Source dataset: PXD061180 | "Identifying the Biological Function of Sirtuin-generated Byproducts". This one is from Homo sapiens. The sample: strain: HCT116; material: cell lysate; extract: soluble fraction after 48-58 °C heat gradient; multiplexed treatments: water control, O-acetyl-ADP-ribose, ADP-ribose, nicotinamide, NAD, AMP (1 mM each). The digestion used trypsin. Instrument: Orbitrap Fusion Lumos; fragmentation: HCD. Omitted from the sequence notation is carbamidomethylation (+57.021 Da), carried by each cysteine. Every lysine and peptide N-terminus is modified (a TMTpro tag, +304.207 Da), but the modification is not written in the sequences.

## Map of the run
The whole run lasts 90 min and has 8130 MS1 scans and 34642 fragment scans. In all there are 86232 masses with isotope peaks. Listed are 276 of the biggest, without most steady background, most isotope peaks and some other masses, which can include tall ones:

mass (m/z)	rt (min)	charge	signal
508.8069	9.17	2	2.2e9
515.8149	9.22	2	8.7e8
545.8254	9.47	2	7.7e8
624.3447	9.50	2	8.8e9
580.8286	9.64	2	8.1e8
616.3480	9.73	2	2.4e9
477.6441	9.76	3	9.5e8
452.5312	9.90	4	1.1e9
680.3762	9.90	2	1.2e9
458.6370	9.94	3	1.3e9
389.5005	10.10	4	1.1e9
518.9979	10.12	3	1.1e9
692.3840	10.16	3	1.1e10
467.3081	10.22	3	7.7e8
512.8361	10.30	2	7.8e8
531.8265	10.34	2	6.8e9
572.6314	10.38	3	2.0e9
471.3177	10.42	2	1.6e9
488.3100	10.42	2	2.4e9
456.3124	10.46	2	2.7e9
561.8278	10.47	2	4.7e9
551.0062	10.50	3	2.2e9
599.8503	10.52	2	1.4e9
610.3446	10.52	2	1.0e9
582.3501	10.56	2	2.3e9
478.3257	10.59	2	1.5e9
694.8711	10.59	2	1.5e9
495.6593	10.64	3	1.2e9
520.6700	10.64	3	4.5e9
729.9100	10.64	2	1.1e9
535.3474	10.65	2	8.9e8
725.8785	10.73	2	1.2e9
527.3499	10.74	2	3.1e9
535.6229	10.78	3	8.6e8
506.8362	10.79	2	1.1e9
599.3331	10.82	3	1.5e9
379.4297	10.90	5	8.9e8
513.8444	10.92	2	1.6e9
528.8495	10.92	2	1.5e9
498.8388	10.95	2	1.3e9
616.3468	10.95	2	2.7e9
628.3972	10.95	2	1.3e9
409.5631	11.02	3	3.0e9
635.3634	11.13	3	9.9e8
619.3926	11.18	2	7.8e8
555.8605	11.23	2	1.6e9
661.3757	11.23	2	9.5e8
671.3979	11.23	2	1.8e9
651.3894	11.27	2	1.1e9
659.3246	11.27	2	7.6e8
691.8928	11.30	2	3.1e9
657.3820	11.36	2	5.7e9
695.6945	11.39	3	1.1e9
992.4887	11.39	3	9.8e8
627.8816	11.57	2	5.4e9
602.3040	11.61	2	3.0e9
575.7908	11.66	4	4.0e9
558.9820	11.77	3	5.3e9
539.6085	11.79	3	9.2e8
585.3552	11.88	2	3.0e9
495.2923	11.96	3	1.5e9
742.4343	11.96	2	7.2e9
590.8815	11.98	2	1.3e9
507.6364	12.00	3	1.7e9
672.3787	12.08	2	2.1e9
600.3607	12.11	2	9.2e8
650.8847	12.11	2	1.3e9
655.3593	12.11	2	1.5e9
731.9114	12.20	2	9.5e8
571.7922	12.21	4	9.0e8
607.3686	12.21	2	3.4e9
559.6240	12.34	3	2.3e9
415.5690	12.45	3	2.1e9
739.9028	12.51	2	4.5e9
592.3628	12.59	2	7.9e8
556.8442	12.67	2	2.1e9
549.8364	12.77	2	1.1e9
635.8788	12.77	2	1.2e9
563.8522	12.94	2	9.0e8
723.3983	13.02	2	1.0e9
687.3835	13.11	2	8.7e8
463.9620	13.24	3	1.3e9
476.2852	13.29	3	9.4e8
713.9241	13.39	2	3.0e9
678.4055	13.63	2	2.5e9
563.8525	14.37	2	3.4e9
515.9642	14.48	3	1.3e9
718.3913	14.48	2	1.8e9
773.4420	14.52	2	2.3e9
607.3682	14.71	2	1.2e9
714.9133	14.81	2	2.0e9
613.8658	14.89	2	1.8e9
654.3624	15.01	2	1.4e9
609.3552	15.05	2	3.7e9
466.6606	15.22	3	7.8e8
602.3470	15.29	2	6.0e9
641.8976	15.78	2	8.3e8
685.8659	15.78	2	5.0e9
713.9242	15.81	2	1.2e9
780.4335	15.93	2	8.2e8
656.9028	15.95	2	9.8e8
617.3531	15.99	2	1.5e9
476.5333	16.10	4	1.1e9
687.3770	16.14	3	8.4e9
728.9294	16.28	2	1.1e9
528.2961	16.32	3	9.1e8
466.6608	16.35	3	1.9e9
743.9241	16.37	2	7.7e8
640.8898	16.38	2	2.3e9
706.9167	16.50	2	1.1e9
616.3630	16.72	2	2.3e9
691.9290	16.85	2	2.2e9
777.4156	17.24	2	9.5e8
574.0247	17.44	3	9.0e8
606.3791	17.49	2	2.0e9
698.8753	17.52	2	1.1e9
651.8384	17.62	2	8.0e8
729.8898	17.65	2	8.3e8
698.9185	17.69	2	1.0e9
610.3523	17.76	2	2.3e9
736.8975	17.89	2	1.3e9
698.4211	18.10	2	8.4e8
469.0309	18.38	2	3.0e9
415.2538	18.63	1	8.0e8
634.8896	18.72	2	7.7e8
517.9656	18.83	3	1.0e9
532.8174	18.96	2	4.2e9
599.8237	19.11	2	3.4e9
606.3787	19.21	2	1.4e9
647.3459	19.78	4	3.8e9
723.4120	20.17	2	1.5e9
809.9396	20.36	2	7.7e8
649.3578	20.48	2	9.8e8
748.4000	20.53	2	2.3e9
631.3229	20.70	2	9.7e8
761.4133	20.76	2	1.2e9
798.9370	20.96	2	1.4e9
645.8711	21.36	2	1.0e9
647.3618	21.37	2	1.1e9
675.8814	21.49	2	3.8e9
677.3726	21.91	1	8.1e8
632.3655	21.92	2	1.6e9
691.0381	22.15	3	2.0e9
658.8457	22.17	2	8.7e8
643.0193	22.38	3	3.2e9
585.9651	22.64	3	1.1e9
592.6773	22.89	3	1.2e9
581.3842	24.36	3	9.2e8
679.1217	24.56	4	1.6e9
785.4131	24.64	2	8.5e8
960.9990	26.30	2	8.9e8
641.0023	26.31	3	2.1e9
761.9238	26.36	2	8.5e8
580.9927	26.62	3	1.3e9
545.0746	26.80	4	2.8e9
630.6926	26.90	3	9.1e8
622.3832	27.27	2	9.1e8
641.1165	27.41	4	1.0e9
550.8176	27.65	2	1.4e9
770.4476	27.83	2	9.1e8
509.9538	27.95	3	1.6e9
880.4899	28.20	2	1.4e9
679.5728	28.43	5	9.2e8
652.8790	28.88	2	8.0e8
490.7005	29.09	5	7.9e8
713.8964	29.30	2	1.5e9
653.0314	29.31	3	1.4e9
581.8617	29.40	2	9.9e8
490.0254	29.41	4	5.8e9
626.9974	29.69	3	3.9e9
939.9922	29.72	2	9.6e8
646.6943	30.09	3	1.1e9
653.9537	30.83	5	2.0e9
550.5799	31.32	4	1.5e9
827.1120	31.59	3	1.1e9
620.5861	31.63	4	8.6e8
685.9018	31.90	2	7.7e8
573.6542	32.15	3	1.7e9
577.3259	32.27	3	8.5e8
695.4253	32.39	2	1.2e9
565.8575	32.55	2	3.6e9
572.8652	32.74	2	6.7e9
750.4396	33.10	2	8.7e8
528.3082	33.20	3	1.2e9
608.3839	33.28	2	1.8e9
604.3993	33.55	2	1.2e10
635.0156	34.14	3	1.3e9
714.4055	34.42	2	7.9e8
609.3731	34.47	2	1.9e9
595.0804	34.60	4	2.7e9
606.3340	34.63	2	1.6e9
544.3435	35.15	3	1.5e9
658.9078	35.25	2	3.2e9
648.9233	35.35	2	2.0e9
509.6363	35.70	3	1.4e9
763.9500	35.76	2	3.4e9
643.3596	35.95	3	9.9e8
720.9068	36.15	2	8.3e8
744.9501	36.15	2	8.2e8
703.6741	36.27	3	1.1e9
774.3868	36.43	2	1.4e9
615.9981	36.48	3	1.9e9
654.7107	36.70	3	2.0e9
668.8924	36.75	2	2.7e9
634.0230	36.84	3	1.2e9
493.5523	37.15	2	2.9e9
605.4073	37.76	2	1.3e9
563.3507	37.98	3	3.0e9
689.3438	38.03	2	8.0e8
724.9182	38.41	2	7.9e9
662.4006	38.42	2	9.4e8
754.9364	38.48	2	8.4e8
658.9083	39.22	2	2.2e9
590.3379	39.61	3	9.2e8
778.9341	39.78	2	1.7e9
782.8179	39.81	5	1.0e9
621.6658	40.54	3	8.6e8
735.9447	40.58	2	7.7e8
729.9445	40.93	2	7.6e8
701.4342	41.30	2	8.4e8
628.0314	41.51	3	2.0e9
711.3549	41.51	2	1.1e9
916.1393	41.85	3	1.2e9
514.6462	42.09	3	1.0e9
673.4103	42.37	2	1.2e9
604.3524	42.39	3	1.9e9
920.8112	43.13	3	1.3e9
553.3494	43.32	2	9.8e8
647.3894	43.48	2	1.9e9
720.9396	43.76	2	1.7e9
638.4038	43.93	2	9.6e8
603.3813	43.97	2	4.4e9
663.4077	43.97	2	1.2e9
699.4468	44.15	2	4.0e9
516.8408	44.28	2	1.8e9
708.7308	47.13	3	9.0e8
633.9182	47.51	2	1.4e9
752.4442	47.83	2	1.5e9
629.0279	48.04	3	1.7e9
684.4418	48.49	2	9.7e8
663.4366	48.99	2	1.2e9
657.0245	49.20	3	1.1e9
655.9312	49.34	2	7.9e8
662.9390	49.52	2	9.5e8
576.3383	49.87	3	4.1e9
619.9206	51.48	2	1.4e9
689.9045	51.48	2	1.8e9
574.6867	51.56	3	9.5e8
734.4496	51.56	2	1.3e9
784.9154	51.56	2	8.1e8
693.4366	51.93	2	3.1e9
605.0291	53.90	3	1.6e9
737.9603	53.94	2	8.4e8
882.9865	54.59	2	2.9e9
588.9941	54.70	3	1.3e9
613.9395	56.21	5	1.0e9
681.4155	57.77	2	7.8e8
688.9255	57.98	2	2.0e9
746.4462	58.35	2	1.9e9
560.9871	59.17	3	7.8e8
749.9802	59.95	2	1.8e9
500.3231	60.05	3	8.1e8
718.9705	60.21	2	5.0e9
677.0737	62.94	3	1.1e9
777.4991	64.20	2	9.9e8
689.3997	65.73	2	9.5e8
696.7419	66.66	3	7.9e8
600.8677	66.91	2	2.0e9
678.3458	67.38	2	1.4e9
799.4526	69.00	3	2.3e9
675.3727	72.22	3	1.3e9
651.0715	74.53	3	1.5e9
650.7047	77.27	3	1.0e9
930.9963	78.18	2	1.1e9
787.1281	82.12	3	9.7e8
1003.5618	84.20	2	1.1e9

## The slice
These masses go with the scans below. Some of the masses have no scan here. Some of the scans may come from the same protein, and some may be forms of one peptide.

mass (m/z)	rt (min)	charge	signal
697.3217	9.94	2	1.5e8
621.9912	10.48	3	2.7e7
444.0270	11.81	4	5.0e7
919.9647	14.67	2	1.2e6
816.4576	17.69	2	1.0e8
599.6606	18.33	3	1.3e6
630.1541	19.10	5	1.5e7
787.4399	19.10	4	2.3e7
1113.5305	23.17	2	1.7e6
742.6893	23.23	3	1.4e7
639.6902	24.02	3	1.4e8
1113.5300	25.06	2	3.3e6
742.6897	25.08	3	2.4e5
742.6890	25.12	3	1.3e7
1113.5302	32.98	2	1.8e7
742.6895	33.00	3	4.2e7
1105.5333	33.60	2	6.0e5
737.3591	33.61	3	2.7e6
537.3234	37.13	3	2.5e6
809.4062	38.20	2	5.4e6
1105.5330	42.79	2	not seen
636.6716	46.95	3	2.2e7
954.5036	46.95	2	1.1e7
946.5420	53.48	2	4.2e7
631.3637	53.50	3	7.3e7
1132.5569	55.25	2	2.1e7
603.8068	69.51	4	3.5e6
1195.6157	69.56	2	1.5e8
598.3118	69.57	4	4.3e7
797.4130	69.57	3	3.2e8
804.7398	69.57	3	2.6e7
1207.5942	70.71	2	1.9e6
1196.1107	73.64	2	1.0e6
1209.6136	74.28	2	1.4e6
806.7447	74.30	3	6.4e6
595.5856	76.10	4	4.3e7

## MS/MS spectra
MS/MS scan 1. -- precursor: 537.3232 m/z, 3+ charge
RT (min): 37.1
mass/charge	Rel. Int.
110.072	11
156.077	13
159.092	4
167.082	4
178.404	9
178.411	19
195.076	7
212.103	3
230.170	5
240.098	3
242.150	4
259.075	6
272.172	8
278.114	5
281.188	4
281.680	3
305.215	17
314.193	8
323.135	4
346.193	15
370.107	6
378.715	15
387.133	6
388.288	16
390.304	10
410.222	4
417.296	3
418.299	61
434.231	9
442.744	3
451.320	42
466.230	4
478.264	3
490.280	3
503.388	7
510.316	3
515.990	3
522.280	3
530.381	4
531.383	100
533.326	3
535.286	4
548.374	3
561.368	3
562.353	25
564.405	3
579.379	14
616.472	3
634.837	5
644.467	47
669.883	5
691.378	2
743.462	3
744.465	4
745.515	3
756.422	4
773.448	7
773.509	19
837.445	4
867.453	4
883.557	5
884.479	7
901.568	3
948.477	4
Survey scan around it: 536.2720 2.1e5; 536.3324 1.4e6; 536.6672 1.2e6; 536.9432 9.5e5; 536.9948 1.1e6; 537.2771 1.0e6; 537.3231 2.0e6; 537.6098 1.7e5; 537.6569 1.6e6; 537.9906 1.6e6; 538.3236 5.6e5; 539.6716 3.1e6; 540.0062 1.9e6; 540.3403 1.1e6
Interpreted peaks:
Q[-17.0265]M[+15.9949] internal	259.075
y2-NH3^2	281.680
intact tag	305.215
Q[-17.0265]M[+15.9949]Q internal	387.133
a1	390.304
b1	418.299
y1	451.320
a2	503.388
prec-CH4SO^3	515.990
b2	531.383
y2-H2O	561.368
y2-NH3	562.353
y2	579.379
a3	616.472
b3	644.467
a4	745.515
y4-CH4SO	773.448
b4	773.509
y4	837.445
y5-H2O	948.477
Peptide: LILEQ[-17.0265]M[+15.9949]QK 50%; LILEQM[+15.9949]Q[-17.0265]K 15%; other 35%
The fragments leave the site open.

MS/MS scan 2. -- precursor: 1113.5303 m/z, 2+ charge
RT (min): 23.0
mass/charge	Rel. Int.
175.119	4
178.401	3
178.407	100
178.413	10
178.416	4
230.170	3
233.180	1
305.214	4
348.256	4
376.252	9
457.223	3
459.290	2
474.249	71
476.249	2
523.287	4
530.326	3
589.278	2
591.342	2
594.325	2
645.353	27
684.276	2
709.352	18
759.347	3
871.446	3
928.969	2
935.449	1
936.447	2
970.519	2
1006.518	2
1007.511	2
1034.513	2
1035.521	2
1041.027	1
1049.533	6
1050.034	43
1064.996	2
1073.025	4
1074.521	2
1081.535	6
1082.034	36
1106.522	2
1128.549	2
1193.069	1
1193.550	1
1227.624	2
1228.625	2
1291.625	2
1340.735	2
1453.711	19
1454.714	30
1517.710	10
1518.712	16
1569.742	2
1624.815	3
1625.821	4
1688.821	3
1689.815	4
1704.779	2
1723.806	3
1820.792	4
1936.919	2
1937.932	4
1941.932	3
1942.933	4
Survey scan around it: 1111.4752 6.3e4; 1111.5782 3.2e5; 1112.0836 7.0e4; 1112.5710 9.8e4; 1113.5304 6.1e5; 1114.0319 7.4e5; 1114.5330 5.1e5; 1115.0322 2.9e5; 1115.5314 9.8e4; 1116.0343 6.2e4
Interpreted peaks:
y1	175.119
intact tag	305.214
a1	348.256
b1	376.252
y4-NH3	457.223
b2-CH4SO	459.290
y4	474.249
b2	523.287
b3-CH4SO	530.326
y5	589.278
b3	594.325
b4-CH4SO	645.353
b4	709.352
y7-CH4SO	759.347
b6-CH4SO	871.446
b6	935.449
b6 isotope	936.447
b7-CH4SO	970.519
a7	1006.518
b7	1034.513
b7 isotope	1035.521
prec-CH4SO^2	1081.535
y10-CH4SO	1128.549
y11-CH4SO	1227.624
y11-CH4SO isotope	1228.625
y11	1291.625
y13-CH4SO	1453.711
y13-CH4SO isotope	1454.714
y13	1517.710
y13 isotope	1518.712
b13-CH4SO	1688.821
b13-CH4SO isotope	1689.815
Peptide: AM[+15.9949]ADPEVQQIM[+15.9949]SDPAMR 99%

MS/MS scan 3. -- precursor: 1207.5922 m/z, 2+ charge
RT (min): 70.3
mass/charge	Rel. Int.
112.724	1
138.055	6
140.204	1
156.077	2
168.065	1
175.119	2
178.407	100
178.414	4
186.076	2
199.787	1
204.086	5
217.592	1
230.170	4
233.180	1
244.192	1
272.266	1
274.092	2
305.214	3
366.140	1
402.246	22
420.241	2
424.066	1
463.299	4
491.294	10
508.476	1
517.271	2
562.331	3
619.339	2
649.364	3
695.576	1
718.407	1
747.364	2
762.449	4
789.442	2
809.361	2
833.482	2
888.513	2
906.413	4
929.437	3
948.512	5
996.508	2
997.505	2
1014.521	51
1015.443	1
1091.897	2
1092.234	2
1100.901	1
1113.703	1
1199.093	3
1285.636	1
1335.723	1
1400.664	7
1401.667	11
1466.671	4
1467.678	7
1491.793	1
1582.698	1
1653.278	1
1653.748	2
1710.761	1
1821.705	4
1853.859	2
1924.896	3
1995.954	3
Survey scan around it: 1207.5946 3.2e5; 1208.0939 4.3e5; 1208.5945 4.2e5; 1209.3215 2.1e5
Interpreted peaks:
y1	175.119
intact tag	305.214
y4	402.246
a1	463.299
b1	491.294
y5	517.271
b2	562.331
b3	649.364
y7	747.364
b4	762.449
b5	833.482
b6	948.512
y10-H2O	996.508
y10-H2O isotope	997.505
y10	1014.521
b9	1285.636
b10	1400.664
b10 isotope	1401.667
y14	1466.671
y14 isotope	1467.678
Peptide: WASLADSYSDPGLTEDGLGR 99%

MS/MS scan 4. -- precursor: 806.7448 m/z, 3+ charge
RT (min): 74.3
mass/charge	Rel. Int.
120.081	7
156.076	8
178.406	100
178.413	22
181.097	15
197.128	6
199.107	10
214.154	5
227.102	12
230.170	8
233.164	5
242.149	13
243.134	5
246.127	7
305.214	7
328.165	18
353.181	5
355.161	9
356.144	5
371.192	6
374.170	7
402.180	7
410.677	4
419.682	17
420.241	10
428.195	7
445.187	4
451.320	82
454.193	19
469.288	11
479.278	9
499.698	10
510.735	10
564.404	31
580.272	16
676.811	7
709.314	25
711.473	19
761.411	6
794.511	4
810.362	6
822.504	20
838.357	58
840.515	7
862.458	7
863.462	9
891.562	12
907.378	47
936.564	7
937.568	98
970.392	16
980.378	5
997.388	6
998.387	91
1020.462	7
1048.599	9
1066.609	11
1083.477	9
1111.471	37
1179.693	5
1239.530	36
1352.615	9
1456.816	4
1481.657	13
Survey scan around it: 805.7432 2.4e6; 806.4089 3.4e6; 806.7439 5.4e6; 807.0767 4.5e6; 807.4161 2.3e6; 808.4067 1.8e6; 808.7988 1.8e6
Interpreted peaks:
Imm-F	120.081
EP-CO internal	199.107
IQ-CO internal	214.154
EP internal	227.102
IQ internal	242.149
LE internal	243.134
intact tag	305.214
QLE-H2O internal	353.181
EPT[+27.9949] internal	356.144
QLE internal	371.192
PT[+27.9949]F internal	374.170
CIQ internal	402.180
b1	420.241
y1	451.320
y5^2	469.288
y2	564.404
b2	580.272
b3	709.314
y3	711.473
a4	810.362
y4-H2O	822.504
b4	838.357
y4	840.515
y5	937.568
a5	970.392
b5-H2O	980.378
b5	998.387
y6-H2O	1048.599
y6	1066.609
a6	1083.477
b6	1111.471
y7	1179.693
b7	1239.530
b8	1352.615
b9	1481.657
Peptide: DCEECIQLEPT[+27.9949]FIK 90%

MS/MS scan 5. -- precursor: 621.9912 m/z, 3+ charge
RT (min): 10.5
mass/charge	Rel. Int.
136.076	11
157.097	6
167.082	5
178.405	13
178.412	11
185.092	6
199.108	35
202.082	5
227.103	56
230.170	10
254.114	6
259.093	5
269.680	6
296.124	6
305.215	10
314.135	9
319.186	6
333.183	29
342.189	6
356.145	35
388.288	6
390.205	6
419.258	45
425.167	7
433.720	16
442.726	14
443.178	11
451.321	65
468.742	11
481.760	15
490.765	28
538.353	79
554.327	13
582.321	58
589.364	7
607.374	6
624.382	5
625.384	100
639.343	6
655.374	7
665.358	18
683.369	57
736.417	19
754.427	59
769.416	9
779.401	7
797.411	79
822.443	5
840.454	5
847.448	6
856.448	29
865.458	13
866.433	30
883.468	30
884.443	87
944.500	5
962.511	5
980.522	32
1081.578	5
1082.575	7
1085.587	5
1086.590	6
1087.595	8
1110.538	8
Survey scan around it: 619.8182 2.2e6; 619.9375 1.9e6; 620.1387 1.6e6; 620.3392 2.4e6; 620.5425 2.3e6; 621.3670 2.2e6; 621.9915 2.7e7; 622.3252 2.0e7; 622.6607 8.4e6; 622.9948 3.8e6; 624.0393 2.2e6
Interpreted peaks:
Imm-Y	136.076
SP-CO internal	157.097
SP-H2O internal	167.082
SP internal	185.092
PE-CO internal	199.108
NS internal	202.082
PE internal	227.103
EE internal	259.093
y2^2	269.680
SPE-H2O internal	296.124
intact tag	305.215
SPE internal	314.135
PEE internal	356.145
b1	419.258
y5-NH3^2	433.720
SPEE internal	443.178
y1	451.321
y6-H2O^2	481.760
y6^2	490.765
y2	538.353
a2	554.327
b2	582.321
y3-H2O	607.374
y3	625.384
a3	655.374
b3-H2O	665.358
b3	683.369
y4-H2O	736.417
y4	754.427
a4	769.416
b4-H2O	779.401
b4	797.411
a5	856.448
y5-H2O	865.458
b5-H2O	866.433
y5	883.468
b5	884.443
y6-H2O	962.511
y6	980.522
b7	1110.538
Peptide: NYTNSPEESSK 99%

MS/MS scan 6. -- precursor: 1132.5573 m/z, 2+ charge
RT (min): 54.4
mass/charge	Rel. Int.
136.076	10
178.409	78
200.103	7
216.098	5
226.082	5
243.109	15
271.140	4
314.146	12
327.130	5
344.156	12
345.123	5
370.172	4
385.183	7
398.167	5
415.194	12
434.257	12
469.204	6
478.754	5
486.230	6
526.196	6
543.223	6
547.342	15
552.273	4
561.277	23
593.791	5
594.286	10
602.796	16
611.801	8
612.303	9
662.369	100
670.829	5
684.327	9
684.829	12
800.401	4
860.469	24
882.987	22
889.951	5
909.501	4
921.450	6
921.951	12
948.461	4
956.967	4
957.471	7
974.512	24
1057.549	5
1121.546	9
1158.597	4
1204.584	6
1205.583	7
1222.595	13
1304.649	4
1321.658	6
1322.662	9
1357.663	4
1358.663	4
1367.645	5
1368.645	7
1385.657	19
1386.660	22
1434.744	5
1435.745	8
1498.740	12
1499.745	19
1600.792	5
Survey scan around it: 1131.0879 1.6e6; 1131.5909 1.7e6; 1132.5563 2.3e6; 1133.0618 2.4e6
Interpreted peaks:
Imm-Y	136.076
QA internal	200.103
TN internal	216.098
NQ internal	243.109
QAA internal	271.140
NQA internal	314.146
TNQ internal	344.156
NQAA internal	385.183
TNQA internal	415.194
b1	434.257
NM[+15.9949]TY internal	526.196
b2	547.342
b3	662.369
b5	860.469
b6	974.512
b7-CH4SO	1057.549
b7	1121.546
b8-CH4SO	1158.597
b8-H2O	1204.584
b8-H2O isotope	1205.583
b8	1222.595
b9-CH4SO	1321.658
b9-CH4SO isotope	1322.662
a9	1357.663
a9 isotope	1358.663
b9-H2O	1367.645
b9-H2O isotope	1368.645
b9	1385.657
b9 isotope	1386.660
b10-CH4SO	1434.744
b10-CH4SO isotope	1435.745
b10	1498.740
b10 isotope	1499.745
Peptide: ELDPTNM[+15.9949]TYITNQAAVY 99%

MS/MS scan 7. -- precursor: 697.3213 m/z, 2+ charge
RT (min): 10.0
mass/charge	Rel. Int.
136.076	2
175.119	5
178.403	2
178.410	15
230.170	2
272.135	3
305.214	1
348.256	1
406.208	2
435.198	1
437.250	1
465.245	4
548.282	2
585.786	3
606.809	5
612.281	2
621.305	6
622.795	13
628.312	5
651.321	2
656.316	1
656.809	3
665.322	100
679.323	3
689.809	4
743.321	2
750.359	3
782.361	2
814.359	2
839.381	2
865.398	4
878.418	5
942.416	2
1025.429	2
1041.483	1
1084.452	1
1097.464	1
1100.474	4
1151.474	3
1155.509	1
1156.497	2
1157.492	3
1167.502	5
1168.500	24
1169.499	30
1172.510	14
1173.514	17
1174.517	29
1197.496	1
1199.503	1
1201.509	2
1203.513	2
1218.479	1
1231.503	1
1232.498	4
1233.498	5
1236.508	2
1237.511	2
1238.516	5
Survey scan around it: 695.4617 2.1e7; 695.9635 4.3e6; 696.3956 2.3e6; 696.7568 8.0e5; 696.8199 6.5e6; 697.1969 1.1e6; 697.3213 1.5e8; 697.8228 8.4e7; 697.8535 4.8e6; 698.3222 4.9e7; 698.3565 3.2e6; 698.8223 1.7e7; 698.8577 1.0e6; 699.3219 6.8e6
Interpreted peaks:
Imm-Y	136.076
y1	175.119
y2-NH3	272.135
intact tag	305.214
y3-NH3	435.198
a1	437.250
b1	465.245
b2-CH4SO	548.282
b2	612.281
y5	651.321
prec-CH4SO^2	665.322
b3-CH4SO	679.323
b3	743.321
b4-CH4SO	750.359
y6	782.361
b4	814.359
y7-CH4SO	865.398
b5-CH4SO	878.418
b5	942.416
b6-CH4SO	1041.483
b7-H2O	1201.509
Peptide: CM[+15.9949]MAQYNR 90%

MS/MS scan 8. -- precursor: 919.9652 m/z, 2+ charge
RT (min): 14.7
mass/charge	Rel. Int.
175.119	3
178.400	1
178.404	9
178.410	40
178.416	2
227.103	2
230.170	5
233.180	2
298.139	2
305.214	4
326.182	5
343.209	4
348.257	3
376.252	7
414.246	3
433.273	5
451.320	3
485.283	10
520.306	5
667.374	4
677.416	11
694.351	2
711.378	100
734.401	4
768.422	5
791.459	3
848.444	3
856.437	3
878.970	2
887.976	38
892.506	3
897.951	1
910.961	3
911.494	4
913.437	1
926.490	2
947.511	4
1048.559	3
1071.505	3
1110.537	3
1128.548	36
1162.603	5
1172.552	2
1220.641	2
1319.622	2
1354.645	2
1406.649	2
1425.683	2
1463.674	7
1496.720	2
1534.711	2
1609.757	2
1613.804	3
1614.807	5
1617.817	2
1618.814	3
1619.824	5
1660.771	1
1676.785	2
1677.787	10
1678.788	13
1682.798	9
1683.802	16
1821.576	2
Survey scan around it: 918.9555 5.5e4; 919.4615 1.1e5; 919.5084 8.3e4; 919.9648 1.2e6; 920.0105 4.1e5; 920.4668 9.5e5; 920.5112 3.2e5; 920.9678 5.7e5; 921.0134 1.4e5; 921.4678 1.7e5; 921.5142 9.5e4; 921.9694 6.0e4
Interpreted peaks:
y1	175.119
PE internal	227.103
PEA internal	298.139
intact tag	305.214
y3-NH3	326.182
y3	343.209
a1	348.257
b1	376.252
y4	414.246
b2	433.273
y5	485.283
b3	520.306
b4	667.374
y7-NH3	694.351
y7	711.378
b5	768.422
prec-H2O^2	910.961
y9	913.437
b7	926.490
y11	1071.505
b9-H2O	1110.537
b9	1128.548
y12	1172.552
y13	1319.622
b11	1354.645
y14	1406.649
b12	1425.683
y15	1463.674
b13	1496.720
Peptide: AGSFTGTSDPEAAPAR 99%

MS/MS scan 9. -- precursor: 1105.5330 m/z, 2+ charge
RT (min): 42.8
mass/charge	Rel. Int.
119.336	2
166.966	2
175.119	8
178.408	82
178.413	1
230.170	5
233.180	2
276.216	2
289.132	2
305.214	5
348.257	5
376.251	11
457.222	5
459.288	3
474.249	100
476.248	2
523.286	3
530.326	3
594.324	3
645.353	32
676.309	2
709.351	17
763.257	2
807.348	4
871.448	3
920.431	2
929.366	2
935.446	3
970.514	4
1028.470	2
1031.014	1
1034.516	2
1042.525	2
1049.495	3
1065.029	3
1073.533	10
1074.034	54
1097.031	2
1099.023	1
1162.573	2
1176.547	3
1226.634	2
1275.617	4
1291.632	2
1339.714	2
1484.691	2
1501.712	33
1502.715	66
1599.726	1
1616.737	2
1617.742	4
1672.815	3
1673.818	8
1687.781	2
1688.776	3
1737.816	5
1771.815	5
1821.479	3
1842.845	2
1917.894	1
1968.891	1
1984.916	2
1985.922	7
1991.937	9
Relative to scan 2, the neutral mass is about 15.99 Da lighter. Recurring here: scan 2's b1, b2, b3, b4, b6, b7, y1 and y4. Shifted by that mass: scan 2's y11 to 1275.617, y13 to 1501.712.
Interpreted peaks:
y1	175.119
y2-NH3	289.132
intact tag	305.214
a1	348.257
b1	376.251
y4-NH3	457.222
b2-CH4SO	459.288
y4	474.249
b2	523.286
b3-CH4SO	530.326
b3	594.324
b4-CH4SO	645.353
y6	676.309
b4	709.351
y7	807.348
b6-CH4SO	871.448
y8	920.431
b6	935.446
b7-CH4SO	970.514
b7	1034.516
prec-CH4SO^2	1073.533
b8	1162.573
y10	1176.547
b9-CH4SO	1226.634
y11	1275.617
b10-CH4SO	1339.714
y13-NH3	1484.691
y13	1501.712
y14-NH3	1599.726
y14	1616.737
b13-CH4SO	1672.815
y15	1687.781
y15 isotope	1688.776
Peptide: AM[+15.9949]ADPEVQQIMSDPAMR 99%

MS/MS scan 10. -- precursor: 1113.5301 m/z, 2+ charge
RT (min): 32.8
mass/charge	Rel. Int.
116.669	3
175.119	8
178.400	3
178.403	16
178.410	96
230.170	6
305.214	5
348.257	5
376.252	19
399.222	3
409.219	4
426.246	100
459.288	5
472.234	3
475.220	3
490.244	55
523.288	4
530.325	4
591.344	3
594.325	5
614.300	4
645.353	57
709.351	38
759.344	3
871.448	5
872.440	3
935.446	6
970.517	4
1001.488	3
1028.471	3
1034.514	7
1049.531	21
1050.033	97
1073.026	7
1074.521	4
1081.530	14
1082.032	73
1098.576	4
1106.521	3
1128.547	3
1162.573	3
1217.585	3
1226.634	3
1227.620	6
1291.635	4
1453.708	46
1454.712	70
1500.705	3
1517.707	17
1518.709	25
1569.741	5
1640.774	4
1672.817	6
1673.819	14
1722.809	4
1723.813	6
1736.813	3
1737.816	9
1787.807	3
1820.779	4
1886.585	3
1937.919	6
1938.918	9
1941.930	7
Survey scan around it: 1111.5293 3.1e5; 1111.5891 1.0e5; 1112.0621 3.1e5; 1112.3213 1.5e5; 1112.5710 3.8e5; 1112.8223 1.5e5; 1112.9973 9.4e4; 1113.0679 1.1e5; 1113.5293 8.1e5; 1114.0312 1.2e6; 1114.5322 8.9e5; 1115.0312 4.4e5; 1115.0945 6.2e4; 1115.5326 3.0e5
Same precursor as scan 2, but 10 min later. A modification may sit on another residue here, which would move the fragments between the two sites. The peaks in common include that scan's b1, b2, b3, b4, b6, b7, y1 and y13.
Interpreted peaks:
y1	175.119
intact tag	305.214
a1	348.257
b1	376.252
y4-CH4SO	426.246
b2-CH4SO	459.288
y4-H2O	472.234
y4	490.244
b2	523.288
b3-CH4SO	530.325
b3	594.325
b4-CH4SO	645.353
b4	709.351
y7-CH4SO	759.344
b6-CH4SO	871.448
b6	935.446
b7-CH4SO	970.517
b7	1034.514
prec-CH4SO^2	1081.530
b8-CH4SO	1098.576
y10-CH4SO	1128.547
b8	1162.573
b9-CH4SO	1226.634
y11-CH4SO	1227.620
y13-CH4SO	1453.708
y13-CH4SO isotope	1454.712
y13	1517.707
y13 isotope	1518.709
b13-CH4SO	1672.817
b13	1736.813
Peptide: AM[+15.9949]ADPEVQQIMSDPAM[+15.9949]R 99%

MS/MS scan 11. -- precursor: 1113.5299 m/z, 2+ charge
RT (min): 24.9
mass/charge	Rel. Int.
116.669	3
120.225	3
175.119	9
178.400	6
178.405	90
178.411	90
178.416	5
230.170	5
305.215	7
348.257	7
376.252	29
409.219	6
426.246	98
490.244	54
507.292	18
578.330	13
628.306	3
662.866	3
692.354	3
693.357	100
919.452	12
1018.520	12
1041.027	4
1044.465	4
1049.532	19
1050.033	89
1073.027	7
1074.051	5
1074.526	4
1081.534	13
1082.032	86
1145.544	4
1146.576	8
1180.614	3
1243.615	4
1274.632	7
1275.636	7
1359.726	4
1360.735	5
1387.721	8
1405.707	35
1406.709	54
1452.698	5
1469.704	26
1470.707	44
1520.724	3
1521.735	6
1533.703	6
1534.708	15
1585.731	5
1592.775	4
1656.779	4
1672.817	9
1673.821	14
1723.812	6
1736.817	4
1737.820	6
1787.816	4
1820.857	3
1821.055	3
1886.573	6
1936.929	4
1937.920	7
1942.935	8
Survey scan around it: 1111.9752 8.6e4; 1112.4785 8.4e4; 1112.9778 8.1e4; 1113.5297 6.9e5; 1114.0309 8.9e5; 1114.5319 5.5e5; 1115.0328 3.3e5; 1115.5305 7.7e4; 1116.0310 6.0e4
Same precursor as scan 10, but 8 min earlier. A modification may sit on another residue here, which would move the fragments between the two sites. The peaks in common include that scan's b1, b13, y1 and y4.
Interpreted peaks:
y1	175.119
intact tag	305.215
a1	348.257
b1	376.252
y4-CH4SO	426.246
y4	490.244
b2	507.292
b3	578.330
y6-CH4SO	628.306
b4	693.357
b6	919.452
b7	1018.520
prec-CH4SO^2	1081.534
b8	1146.576
y11-CH4SO	1243.615
b9	1274.632
b9 isotope	1275.636
a10	1359.726
a10 isotope	1360.735
b10	1387.721
y13-CH4SO	1469.704
y13-CH4SO isotope	1470.707
y13	1533.703
b13-CH4SO	1672.817
b13-CH4SO isotope	1673.821
b13	1736.817
b13 isotope	1737.820
Peptide: AMADPEVQQIM[+15.9949]SDPAM[+15.9949]R 99%

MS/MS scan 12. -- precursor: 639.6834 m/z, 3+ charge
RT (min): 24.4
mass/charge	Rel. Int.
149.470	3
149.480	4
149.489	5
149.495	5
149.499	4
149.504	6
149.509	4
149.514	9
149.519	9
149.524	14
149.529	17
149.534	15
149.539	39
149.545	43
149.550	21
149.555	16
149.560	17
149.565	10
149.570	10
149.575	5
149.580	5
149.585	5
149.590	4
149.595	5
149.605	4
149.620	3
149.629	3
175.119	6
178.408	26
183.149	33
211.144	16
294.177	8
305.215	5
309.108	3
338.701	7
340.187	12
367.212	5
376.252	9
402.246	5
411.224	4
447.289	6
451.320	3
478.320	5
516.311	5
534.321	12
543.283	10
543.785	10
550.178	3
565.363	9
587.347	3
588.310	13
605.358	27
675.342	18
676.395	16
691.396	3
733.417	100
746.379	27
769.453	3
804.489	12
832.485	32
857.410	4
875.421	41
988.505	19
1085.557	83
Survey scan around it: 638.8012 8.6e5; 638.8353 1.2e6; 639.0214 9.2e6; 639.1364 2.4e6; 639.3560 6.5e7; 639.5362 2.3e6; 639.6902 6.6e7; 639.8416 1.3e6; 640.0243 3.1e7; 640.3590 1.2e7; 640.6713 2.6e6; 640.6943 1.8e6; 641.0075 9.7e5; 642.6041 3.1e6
Interpreted peaks:
y1	175.119
PL-CO internal	183.149
PL internal	211.144
intact tag	305.215
PLE internal	340.187
b1	376.252
y3	402.246
PLEA internal	411.224
b2	447.289
b3-H2O	516.311
b3	534.321
y10^2	543.283
y10^2 isotope	543.785
b4-H2O	587.347
y5	588.310
b4	605.358
y6	675.342
b5	676.395
b6	733.417
y7	746.379
a7	804.489
b7	832.485
y8-H2O	857.410
y8	875.421
y9	988.505
y10	1085.557
Peptide: AASAAGVPLEASGEQVR 99%

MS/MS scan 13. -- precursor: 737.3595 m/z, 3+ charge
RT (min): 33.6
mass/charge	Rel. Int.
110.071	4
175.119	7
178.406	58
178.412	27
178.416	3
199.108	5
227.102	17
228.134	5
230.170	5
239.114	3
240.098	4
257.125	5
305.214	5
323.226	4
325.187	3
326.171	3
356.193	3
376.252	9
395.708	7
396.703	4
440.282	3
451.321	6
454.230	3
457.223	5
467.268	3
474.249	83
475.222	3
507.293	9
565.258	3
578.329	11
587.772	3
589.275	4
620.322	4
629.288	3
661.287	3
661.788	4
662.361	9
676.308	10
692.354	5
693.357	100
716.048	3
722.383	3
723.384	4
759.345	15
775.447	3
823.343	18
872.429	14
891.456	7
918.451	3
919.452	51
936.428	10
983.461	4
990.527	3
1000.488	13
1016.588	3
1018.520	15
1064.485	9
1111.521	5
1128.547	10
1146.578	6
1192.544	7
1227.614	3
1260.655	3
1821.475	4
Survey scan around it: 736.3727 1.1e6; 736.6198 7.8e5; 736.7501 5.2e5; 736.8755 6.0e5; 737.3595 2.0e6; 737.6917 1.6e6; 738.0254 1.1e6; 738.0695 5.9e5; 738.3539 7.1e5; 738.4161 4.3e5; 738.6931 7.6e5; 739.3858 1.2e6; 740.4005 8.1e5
Same neutral mass as scan 9, at another charge, but 9 min earlier. A modification may sit on another residue here, which would move the fragments between the two sites. Shared peaks include scan 9's b1, y1, y4 and y6.
Interpreted peaks:
y1	175.119
PE-CO internal	199.108
PE internal	227.102
VQ internal	228.134
QQ internal	257.125
intact tag	305.214
PEV internal	326.171
VQQ internal	356.193
b1	376.252
PEVQ internal	454.230
y4-NH3	457.223
y4	474.249
b2	507.293
b3	578.329
y10-H2O^2	587.772
y5	589.275
y6	676.308
b4	693.357
y7-CH4SO	759.345
y7	823.343
y8-CH4SO	872.429
a6	891.456
b6	919.452
y8	936.428
a7	990.527
y9-CH4SO	1000.488
b7	1018.520
y9	1064.485
y10-CH4SO	1128.547
b8	1146.578
y10	1192.544
y11-CH4SO	1227.614
Peptide: AMADPEVQQIM[+15.9949]SDPAMR 99%

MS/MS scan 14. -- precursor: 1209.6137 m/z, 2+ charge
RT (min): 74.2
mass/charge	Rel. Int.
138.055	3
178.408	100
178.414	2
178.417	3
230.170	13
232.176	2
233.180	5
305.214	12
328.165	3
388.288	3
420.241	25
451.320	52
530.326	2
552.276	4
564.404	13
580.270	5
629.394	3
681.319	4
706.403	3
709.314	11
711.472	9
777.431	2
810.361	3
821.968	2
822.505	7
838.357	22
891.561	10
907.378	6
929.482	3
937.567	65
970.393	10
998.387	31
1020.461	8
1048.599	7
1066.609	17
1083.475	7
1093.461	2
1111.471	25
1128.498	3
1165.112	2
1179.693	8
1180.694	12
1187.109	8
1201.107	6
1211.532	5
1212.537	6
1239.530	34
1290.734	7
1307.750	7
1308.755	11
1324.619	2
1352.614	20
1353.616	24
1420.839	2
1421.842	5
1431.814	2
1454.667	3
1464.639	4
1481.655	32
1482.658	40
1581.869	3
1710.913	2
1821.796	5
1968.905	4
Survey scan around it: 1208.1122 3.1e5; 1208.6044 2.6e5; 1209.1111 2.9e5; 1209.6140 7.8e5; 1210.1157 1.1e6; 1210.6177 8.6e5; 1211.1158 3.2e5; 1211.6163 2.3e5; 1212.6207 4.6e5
Same neutral mass as scan 4, at another charge and at about the same time. Recurring here: scan 4's b8, b9, y1, y2, y3, y5, y6 and y7.
Interpreted peaks:
intact tag	305.214
b1	420.241
y1	451.320
a2	552.276
y2	564.404
b2	580.270
a3	681.319
b3	709.314
y3	711.472
a4	810.361
y4-H2O	822.505
b4	838.357
y5	937.567
a5	970.393
b5	998.387
y6-H2O	1048.599
y6	1066.609
a6	1083.475
b6-H2O	1093.461
b6	1111.471
y7	1179.693
y7 isotope	1180.694
prec-NH3^2	1201.107
a7	1211.532
a7 isotope	1212.537
b7	1239.530
y8-NH3	1290.734
y8	1307.750
y8 isotope	1308.755
a8	1324.619
b8	1352.614
b8 isotope	1353.616
y9	1420.839
b9-NH3	1464.639
b9	1481.655
b9 isotope	1482.658
Peptide: DCEECIQLEPT[+27.9949]FIK 90%

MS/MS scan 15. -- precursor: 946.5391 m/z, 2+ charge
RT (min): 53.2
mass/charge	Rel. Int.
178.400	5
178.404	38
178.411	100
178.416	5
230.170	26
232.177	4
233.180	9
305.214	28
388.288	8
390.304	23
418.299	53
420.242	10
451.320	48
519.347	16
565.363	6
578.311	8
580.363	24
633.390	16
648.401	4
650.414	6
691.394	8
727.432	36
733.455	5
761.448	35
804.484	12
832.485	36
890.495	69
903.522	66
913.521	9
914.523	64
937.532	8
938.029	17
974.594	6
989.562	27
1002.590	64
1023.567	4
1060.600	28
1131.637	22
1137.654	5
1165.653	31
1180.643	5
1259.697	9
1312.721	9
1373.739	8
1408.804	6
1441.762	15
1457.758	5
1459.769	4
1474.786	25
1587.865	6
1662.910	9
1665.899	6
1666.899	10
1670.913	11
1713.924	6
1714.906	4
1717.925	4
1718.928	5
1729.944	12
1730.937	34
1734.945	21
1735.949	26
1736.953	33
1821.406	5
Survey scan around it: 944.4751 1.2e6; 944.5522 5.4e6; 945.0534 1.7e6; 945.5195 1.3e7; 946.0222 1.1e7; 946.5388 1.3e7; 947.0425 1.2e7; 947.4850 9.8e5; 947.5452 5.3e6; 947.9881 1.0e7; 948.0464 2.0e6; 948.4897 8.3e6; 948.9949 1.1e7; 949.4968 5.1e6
Interpreted peaks:
intact tag	305.214
a1	390.304
b1	418.299
y1	451.320
b2	519.347
y2	580.363
b3	633.390
y3	727.432
a4	733.455
b4	761.448
b5	832.485
y4	890.495
b6	903.522
prec-H2O^2	937.532
prec-NH3^2	938.029
a7	974.594
y5	989.562
b7	1002.590
y6	1060.600
y7	1131.637
a8	1137.654
b8	1165.653
y8	1259.697
b9	1312.721
y9	1373.739
b10	1441.762
y10-NH3	1457.758
y10	1474.786
Peptide: ITNQAAVYFEK 99%

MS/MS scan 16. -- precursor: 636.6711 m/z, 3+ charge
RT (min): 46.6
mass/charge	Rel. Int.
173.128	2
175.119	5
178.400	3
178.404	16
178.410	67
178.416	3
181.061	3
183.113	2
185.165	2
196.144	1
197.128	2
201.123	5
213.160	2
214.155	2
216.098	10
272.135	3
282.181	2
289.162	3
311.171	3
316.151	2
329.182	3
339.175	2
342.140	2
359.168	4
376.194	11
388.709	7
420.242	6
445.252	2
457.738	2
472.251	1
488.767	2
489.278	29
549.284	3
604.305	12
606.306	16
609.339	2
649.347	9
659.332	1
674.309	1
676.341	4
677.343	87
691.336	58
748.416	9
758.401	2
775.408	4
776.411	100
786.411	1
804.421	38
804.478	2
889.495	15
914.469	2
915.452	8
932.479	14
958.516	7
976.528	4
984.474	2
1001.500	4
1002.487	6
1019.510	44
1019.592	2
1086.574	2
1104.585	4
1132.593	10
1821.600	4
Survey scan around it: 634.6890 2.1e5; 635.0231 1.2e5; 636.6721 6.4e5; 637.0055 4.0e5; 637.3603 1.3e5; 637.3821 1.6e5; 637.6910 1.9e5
Interpreted peaks:
IS-CO internal	173.128
y1	175.119
IS-H2O internal	183.113
VI-CO internal	185.165
IS internal	201.123
VI internal	213.160
SQ internal	216.098
y2-NH3	272.135
y2	289.162
ISQ-H2O internal	311.171
ISD internal	316.151
ISQ internal	329.182
y3-NH3	359.168
y3	376.194
b1	420.242
y8-H2O^2	457.738
y4-NH3	472.251
y4	489.278
b2	549.284
y5	604.305
b3	606.306
a4	649.347
b4-H2O	659.332
y6-NH3	674.309
b4	677.343
y6	691.336
a5	748.416
b5-H2O	758.401
b5	776.411
y7-H2O	786.411
y7	804.421
b6	889.495
y8-H2O	914.469
y8-NH3	915.452
y8	932.479
b7-H2O	958.516
b7	976.528
y9-H2O	1001.500
y9-NH3	1002.487
y9	1019.510
b8-H2O	1086.574
b8	1104.585
y10	1132.593
Peptide: DEGAVISQISDISNR 99%

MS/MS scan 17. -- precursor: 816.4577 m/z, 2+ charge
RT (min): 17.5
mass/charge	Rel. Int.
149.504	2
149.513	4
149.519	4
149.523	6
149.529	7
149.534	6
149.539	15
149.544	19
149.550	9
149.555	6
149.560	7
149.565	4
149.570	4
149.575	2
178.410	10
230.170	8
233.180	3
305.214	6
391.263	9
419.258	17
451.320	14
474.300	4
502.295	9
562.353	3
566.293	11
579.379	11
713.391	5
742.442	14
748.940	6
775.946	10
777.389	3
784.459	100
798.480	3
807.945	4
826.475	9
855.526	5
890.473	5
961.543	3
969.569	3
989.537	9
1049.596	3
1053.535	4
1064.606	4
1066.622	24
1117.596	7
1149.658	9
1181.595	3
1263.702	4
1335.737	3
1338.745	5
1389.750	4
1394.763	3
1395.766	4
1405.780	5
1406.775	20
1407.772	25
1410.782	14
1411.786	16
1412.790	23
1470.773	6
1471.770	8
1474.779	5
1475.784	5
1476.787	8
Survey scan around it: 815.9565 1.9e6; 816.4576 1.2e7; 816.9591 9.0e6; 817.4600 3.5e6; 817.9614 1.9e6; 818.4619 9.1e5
Interpreted peaks:
intact tag	305.214
a1	391.263
b1	419.258
y1	451.320
b2-CH4SO	502.295
y2-NH3	562.353
b2	566.293
y2	579.379
b4-CH4SO	713.391
y3	742.442
b4	777.389
prec-CH4SO^2	784.459
prec-NH3^2	807.945
b5-CH4SO	826.475
y4	855.526
b5	890.473
y5	969.569
b6-CH4SO	989.537
y6-NH3	1049.596
b6	1053.535
y6	1066.622
b7-CH4SO	1117.596
y7-CH4SO	1149.658
b7	1181.595
Peptide: NM[+15.9949]PNLYQK 99%

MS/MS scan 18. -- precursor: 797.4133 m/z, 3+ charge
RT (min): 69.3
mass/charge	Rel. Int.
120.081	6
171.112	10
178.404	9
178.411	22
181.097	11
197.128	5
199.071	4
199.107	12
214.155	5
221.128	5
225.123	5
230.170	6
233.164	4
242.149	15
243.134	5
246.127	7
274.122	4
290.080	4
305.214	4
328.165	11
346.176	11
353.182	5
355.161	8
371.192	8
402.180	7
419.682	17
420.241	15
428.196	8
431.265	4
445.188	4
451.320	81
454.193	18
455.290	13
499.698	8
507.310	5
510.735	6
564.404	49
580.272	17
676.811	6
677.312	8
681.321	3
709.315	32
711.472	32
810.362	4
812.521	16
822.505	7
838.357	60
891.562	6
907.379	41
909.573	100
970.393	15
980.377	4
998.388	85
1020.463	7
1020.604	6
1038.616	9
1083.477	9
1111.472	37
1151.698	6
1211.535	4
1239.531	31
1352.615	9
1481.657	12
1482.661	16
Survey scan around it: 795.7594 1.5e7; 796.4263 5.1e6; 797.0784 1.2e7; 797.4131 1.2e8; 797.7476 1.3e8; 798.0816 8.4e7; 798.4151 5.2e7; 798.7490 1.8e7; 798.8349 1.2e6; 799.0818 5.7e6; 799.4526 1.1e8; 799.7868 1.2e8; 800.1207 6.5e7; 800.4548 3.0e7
Against scan 4, this peptide measures about 27.99 Da lighter. Shared peaks include scan 4's b5, b6, b7, b8, b9, y1, y2 and y3. Shifted by that mass, divided by the ion's charge: that scan's y4 to 812.521, y5 to 909.573, y5^2 to 455.290, y6 to 1038.616, y7 to 1151.698.
Interpreted peaks:
Imm-F	120.081
PT-CO internal	171.112
PT-H2O internal	181.097
PT internal	199.107
IQ-CO internal	214.155
LE-H2O internal	225.123
IQ internal	242.149
LE internal	243.134
CI-CO internal	246.127
CI internal	274.122
CE internal	290.080
intact tag	305.214
PTF-H2O internal	328.165
PTF internal	346.176
QLE-H2O internal	353.182
QLE internal	371.192
CIQ internal	402.180
b1	420.241
y1	451.320
y5^2	455.290
y2	564.404
b2	580.272
a3	681.321
b3	709.315
y3	711.472
a4	810.362
y4	812.521
b4	838.357
y5-H2O	891.562
y5	909.573
a5	970.393
b5-H2O	980.377
b5	998.388
y6-H2O	1020.604
y6	1038.616
a6	1083.477
b6	1111.472
y7	1151.698
a7	1211.535
b7	1239.531
b8	1352.615
b9	1481.657
b9 isotope	1482.661
Peptide: DCEECIQLEPTFIK 99%

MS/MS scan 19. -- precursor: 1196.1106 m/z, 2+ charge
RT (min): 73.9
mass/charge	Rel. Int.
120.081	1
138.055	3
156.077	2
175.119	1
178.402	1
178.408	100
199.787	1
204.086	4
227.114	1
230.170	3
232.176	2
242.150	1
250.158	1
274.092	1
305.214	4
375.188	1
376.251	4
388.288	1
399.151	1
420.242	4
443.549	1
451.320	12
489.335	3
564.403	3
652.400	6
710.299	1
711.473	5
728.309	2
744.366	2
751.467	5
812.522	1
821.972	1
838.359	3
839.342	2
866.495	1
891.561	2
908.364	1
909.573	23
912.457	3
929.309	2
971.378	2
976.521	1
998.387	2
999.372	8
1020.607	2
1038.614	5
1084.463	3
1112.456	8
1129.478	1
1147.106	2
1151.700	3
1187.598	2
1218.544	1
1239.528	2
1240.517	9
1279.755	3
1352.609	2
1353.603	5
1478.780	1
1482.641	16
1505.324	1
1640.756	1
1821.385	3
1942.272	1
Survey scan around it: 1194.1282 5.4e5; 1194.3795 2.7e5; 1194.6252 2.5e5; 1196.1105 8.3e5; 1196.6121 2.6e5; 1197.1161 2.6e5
Interpreted peaks: nothing assigned
Peptide: unassigned

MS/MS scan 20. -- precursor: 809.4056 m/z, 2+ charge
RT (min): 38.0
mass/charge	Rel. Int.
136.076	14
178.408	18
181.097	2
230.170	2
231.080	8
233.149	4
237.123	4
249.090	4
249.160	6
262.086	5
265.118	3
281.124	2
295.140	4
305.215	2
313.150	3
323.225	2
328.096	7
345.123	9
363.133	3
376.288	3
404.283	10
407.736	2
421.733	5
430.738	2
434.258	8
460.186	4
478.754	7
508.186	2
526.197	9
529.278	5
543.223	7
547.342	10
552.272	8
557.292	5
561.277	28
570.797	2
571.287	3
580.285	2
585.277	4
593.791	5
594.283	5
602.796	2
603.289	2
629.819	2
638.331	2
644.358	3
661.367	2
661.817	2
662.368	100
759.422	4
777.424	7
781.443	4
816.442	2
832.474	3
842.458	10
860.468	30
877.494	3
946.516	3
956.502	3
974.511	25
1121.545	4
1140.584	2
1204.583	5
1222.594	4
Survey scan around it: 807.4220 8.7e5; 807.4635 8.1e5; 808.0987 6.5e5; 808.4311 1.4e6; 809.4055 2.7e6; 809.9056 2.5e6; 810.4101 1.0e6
Compared with scan 6, this peptide measures about 646.30 Da lighter. The peaks in common include scan 6's b1, b2, b3, b5, b6, b7 and b8.
Interpreted peaks:
Imm-Y	136.076
M[+15.9949]T-H2O internal	231.080
y2	233.149
TY-CO internal	237.123
M[+15.9949]T internal	249.090
NM[+15.9949] internal	262.086
TY internal	265.118
PTN-H2O internal	295.140
intact tag	305.215
PTN internal	313.150
TNM[+15.9949]-H2O internal	345.123
TNM[+15.9949] internal	363.133
b1	434.258
PTNM[+15.9949] internal	460.186
NM[+15.9949]TY internal	526.197
b2	547.342
b3-H2O	644.358
b3	662.368
b4	759.422
a5	832.474
b5-H2O	842.458
b5	860.468
a6	946.516
b6-H2O	956.502
b6	974.511
b7	1121.545
b8-H2O	1204.583
b8	1222.594
Peptide: ELDPTNM[+15.9949]TYIT 99%

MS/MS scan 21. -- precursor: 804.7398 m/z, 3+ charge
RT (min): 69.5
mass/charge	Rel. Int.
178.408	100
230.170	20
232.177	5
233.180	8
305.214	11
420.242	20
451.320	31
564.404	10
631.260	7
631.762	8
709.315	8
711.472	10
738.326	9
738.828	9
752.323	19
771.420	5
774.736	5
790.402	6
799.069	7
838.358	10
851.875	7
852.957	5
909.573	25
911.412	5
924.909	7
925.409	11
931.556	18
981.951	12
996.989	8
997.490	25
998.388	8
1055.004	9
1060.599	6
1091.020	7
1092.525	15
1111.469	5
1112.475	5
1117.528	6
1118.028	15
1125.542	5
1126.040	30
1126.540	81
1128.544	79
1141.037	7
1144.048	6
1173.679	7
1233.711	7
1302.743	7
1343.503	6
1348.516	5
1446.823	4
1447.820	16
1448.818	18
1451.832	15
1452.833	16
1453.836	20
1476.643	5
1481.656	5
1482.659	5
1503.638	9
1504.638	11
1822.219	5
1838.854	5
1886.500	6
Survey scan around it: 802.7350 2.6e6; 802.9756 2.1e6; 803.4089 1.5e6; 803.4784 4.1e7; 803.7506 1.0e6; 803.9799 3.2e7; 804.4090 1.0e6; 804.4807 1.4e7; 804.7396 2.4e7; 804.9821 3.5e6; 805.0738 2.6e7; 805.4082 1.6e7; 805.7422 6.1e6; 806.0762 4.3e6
Compared with scan 18, this peptide measures about 21.98 Da heavier. The peaks in common include scan 18's b3, b4, b5, b6, y1, y2, y3 and y5. Moved by the same mass: that scan's b9 to 1503.638, y6 to 1060.599, y7 to 1173.679.
Interpreted peaks:
intact tag	305.214
b1	420.242
y1	451.320
y2	564.404
b3	709.315
y3	711.472
prec-NH3^3	799.069
b4	838.358
y5	909.573
y13^2	996.989
b5	998.388
y6	1060.599
b6	1111.469
b6 isotope	1112.475
y7	1173.679
b9	1503.638
b9 isotope	1504.638
Peptide: DCEECIQLEPTFIK plus a sodium ion in place of a proton (+21.982 Da), site not determined 90%

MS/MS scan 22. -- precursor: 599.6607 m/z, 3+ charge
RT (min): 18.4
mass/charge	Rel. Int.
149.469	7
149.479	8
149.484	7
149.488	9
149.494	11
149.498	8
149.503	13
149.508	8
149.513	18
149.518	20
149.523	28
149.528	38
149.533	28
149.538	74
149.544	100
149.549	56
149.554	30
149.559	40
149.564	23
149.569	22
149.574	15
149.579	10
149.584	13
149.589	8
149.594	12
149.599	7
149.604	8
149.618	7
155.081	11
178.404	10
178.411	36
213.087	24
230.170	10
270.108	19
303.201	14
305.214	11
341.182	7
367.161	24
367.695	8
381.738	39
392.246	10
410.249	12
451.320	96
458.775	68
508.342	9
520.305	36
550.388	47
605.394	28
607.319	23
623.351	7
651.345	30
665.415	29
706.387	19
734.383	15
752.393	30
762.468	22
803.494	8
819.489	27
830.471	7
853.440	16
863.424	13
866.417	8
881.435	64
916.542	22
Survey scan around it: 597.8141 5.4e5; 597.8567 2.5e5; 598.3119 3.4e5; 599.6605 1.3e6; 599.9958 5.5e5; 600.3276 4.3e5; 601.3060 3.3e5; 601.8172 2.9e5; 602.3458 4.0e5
Interpreted peaks:
GPD internal	270.108
intact tag	305.214
PGPD internal	367.161
y4^2	381.738
b1	392.246
y5^2	410.249
y1	451.320
y6^2	458.775
b2	520.305
y2	550.388
a3	623.351
b3	651.345
y3	665.415
b4-H2O	734.383
b4	752.393
y4	762.468
y5	819.489
a5	853.440
b5-H2O	863.424
b5	881.435
y6	916.542
Peptide: SQMTEPGPDVK 99%

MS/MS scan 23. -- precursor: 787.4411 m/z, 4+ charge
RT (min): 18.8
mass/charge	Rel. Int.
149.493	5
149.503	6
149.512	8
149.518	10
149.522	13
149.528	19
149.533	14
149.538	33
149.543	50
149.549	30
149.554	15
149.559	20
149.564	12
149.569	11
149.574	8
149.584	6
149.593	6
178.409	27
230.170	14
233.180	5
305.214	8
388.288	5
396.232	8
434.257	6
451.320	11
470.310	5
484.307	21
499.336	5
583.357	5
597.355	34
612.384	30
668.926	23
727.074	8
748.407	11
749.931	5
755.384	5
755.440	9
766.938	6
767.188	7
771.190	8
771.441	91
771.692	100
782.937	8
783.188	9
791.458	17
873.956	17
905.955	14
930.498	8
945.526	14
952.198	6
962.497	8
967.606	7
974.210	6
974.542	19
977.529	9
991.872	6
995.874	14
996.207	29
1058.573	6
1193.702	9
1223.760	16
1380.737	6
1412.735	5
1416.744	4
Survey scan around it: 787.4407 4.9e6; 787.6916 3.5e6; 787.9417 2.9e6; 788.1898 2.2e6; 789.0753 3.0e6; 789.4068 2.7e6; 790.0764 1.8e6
Interpreted peaks:
intact tag	305.214
b1	434.257
y1	451.320
b3^2	484.307
y3^2	499.336
b5^2	597.355
y5^2	612.384
y6^2	668.926
prec-CH4SO^4	771.441
prec-CH4SO^4 isotope	771.692
prec-H2O^4	782.937
prec-NH3^4	783.188
b10^2	905.955
y11-CH4SO^2	945.526
b11^2	962.497
b3	967.606
y11^2	977.529
b5	1193.702
y5	1223.760
Peptide: ETKPEPM[+15.9949]EEDLPENKK 90%

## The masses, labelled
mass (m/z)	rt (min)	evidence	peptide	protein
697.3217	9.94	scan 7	CM[+15.9949]MAQYNR	STIP1
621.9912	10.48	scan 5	NYTNSPEESSK	IMPACT
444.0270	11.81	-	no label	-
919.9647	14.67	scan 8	AGSFTGTSDPEAAPAR	CEP170B
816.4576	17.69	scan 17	NM[+15.9949]PNLYQK	STIP1
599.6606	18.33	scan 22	SQMTEPGPDVK	IMPACT
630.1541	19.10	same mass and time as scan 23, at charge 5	ETKPEPM[+15.9949]EEDLPENKK	STIP1
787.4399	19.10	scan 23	ETKPEPM[+15.9949]EEDLPENKK	STIP1
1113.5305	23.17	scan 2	AM[+15.9949]ADPEVQQIM[+15.9949]SDPAMR	STIP1
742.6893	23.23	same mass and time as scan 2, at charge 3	AM[+15.9949]ADPEVQQIM[+15.9949]SDPAMR	STIP1
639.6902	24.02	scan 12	AASAAGVPLEASGEQVR	CEP170B
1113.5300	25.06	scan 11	AMADPEVQQIM[+15.9949]SDPAM[+15.9949]R	STIP1
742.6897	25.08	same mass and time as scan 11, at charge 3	AMADPEVQQIM[+15.9949]SDPAM[+15.9949]R	STIP1
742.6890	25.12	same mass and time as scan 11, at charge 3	AMADPEVQQIM[+15.9949]SDPAM[+15.9949]R	STIP1
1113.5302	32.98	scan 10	AM[+15.9949]ADPEVQQIMSDPAM[+15.9949]R	STIP1
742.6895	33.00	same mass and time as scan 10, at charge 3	AM[+15.9949]ADPEVQQIMSDPAM[+15.9949]R	STIP1
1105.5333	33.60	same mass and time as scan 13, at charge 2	AMADPEVQQIM[+15.9949]SDPAMR	STIP1
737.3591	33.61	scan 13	AMADPEVQQIM[+15.9949]SDPAMR	STIP1
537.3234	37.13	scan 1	LILEQ[-17.0265]M[+15.9949]QK (uncertain)	STIP1, if the peptide is right
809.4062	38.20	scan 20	ELDPTNM[+15.9949]TYIT	STIP1
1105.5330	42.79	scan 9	AM[+15.9949]ADPEVQQIMSDPAMR	STIP1
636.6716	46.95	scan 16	DEGAVISQISDISNR	TACC1
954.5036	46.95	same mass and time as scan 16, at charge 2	DEGAVISQISDISNR	TACC1
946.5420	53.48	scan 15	ITNQAAVYFEK	STIP1
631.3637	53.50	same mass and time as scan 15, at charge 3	ITNQAAVYFEK	STIP1
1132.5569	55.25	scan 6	ELDPTNM[+15.9949]TYITNQAAVY	STIP1
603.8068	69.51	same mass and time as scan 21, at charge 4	DCEECIQLEPTFIK and a sodium ion in place of a proton (+21.982 Da), position not fixed by the fragments	STIP1
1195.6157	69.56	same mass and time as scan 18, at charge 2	DCEECIQLEPTFIK	STIP1
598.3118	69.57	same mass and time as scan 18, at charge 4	DCEECIQLEPTFIK	STIP1
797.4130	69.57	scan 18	DCEECIQLEPTFIK	STIP1
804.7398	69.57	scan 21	DCEECIQLEPTFIK with a sodium ion in place of a proton (+21.982 Da); the site is not settled	STIP1
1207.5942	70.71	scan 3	WASLADSYSDPGLTEDGLGR	CEP170B
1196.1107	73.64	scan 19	no label	-
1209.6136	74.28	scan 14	DCEECIQLEPT[+27.9949]FIK	STIP1
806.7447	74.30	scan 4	DCEECIQLEPT[+27.9949]FIK	STIP1
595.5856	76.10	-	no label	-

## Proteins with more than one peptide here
- Scans 2, 4, 6, 7, 9, 10, 11, 13, 14, 15, 17, 18, 20, 21 and 23: 8 peptides of Stress-induced-phosphoprotein 1 (STIP1, P31948). These scans cover residues 129-136, 208-223, 253-272, 416-429, 471-478 and 489-505 of its 543 residues. Scan 1 may belong here too.
- Scans 3, 8 and 12: 3 peptides of Centrosomal protein of 170 kDa protein B (CEP170B, Q9Y4F5). These scans cover residues 369-385, 665-684 and 1177-1192 of its 1589 residues.
- Scans 5 and 22: 2 peptides of Protein IMPACT (IMPACT, Q9P2X3). These scans cover residues 117-127 and 293-303 of its 320 residues.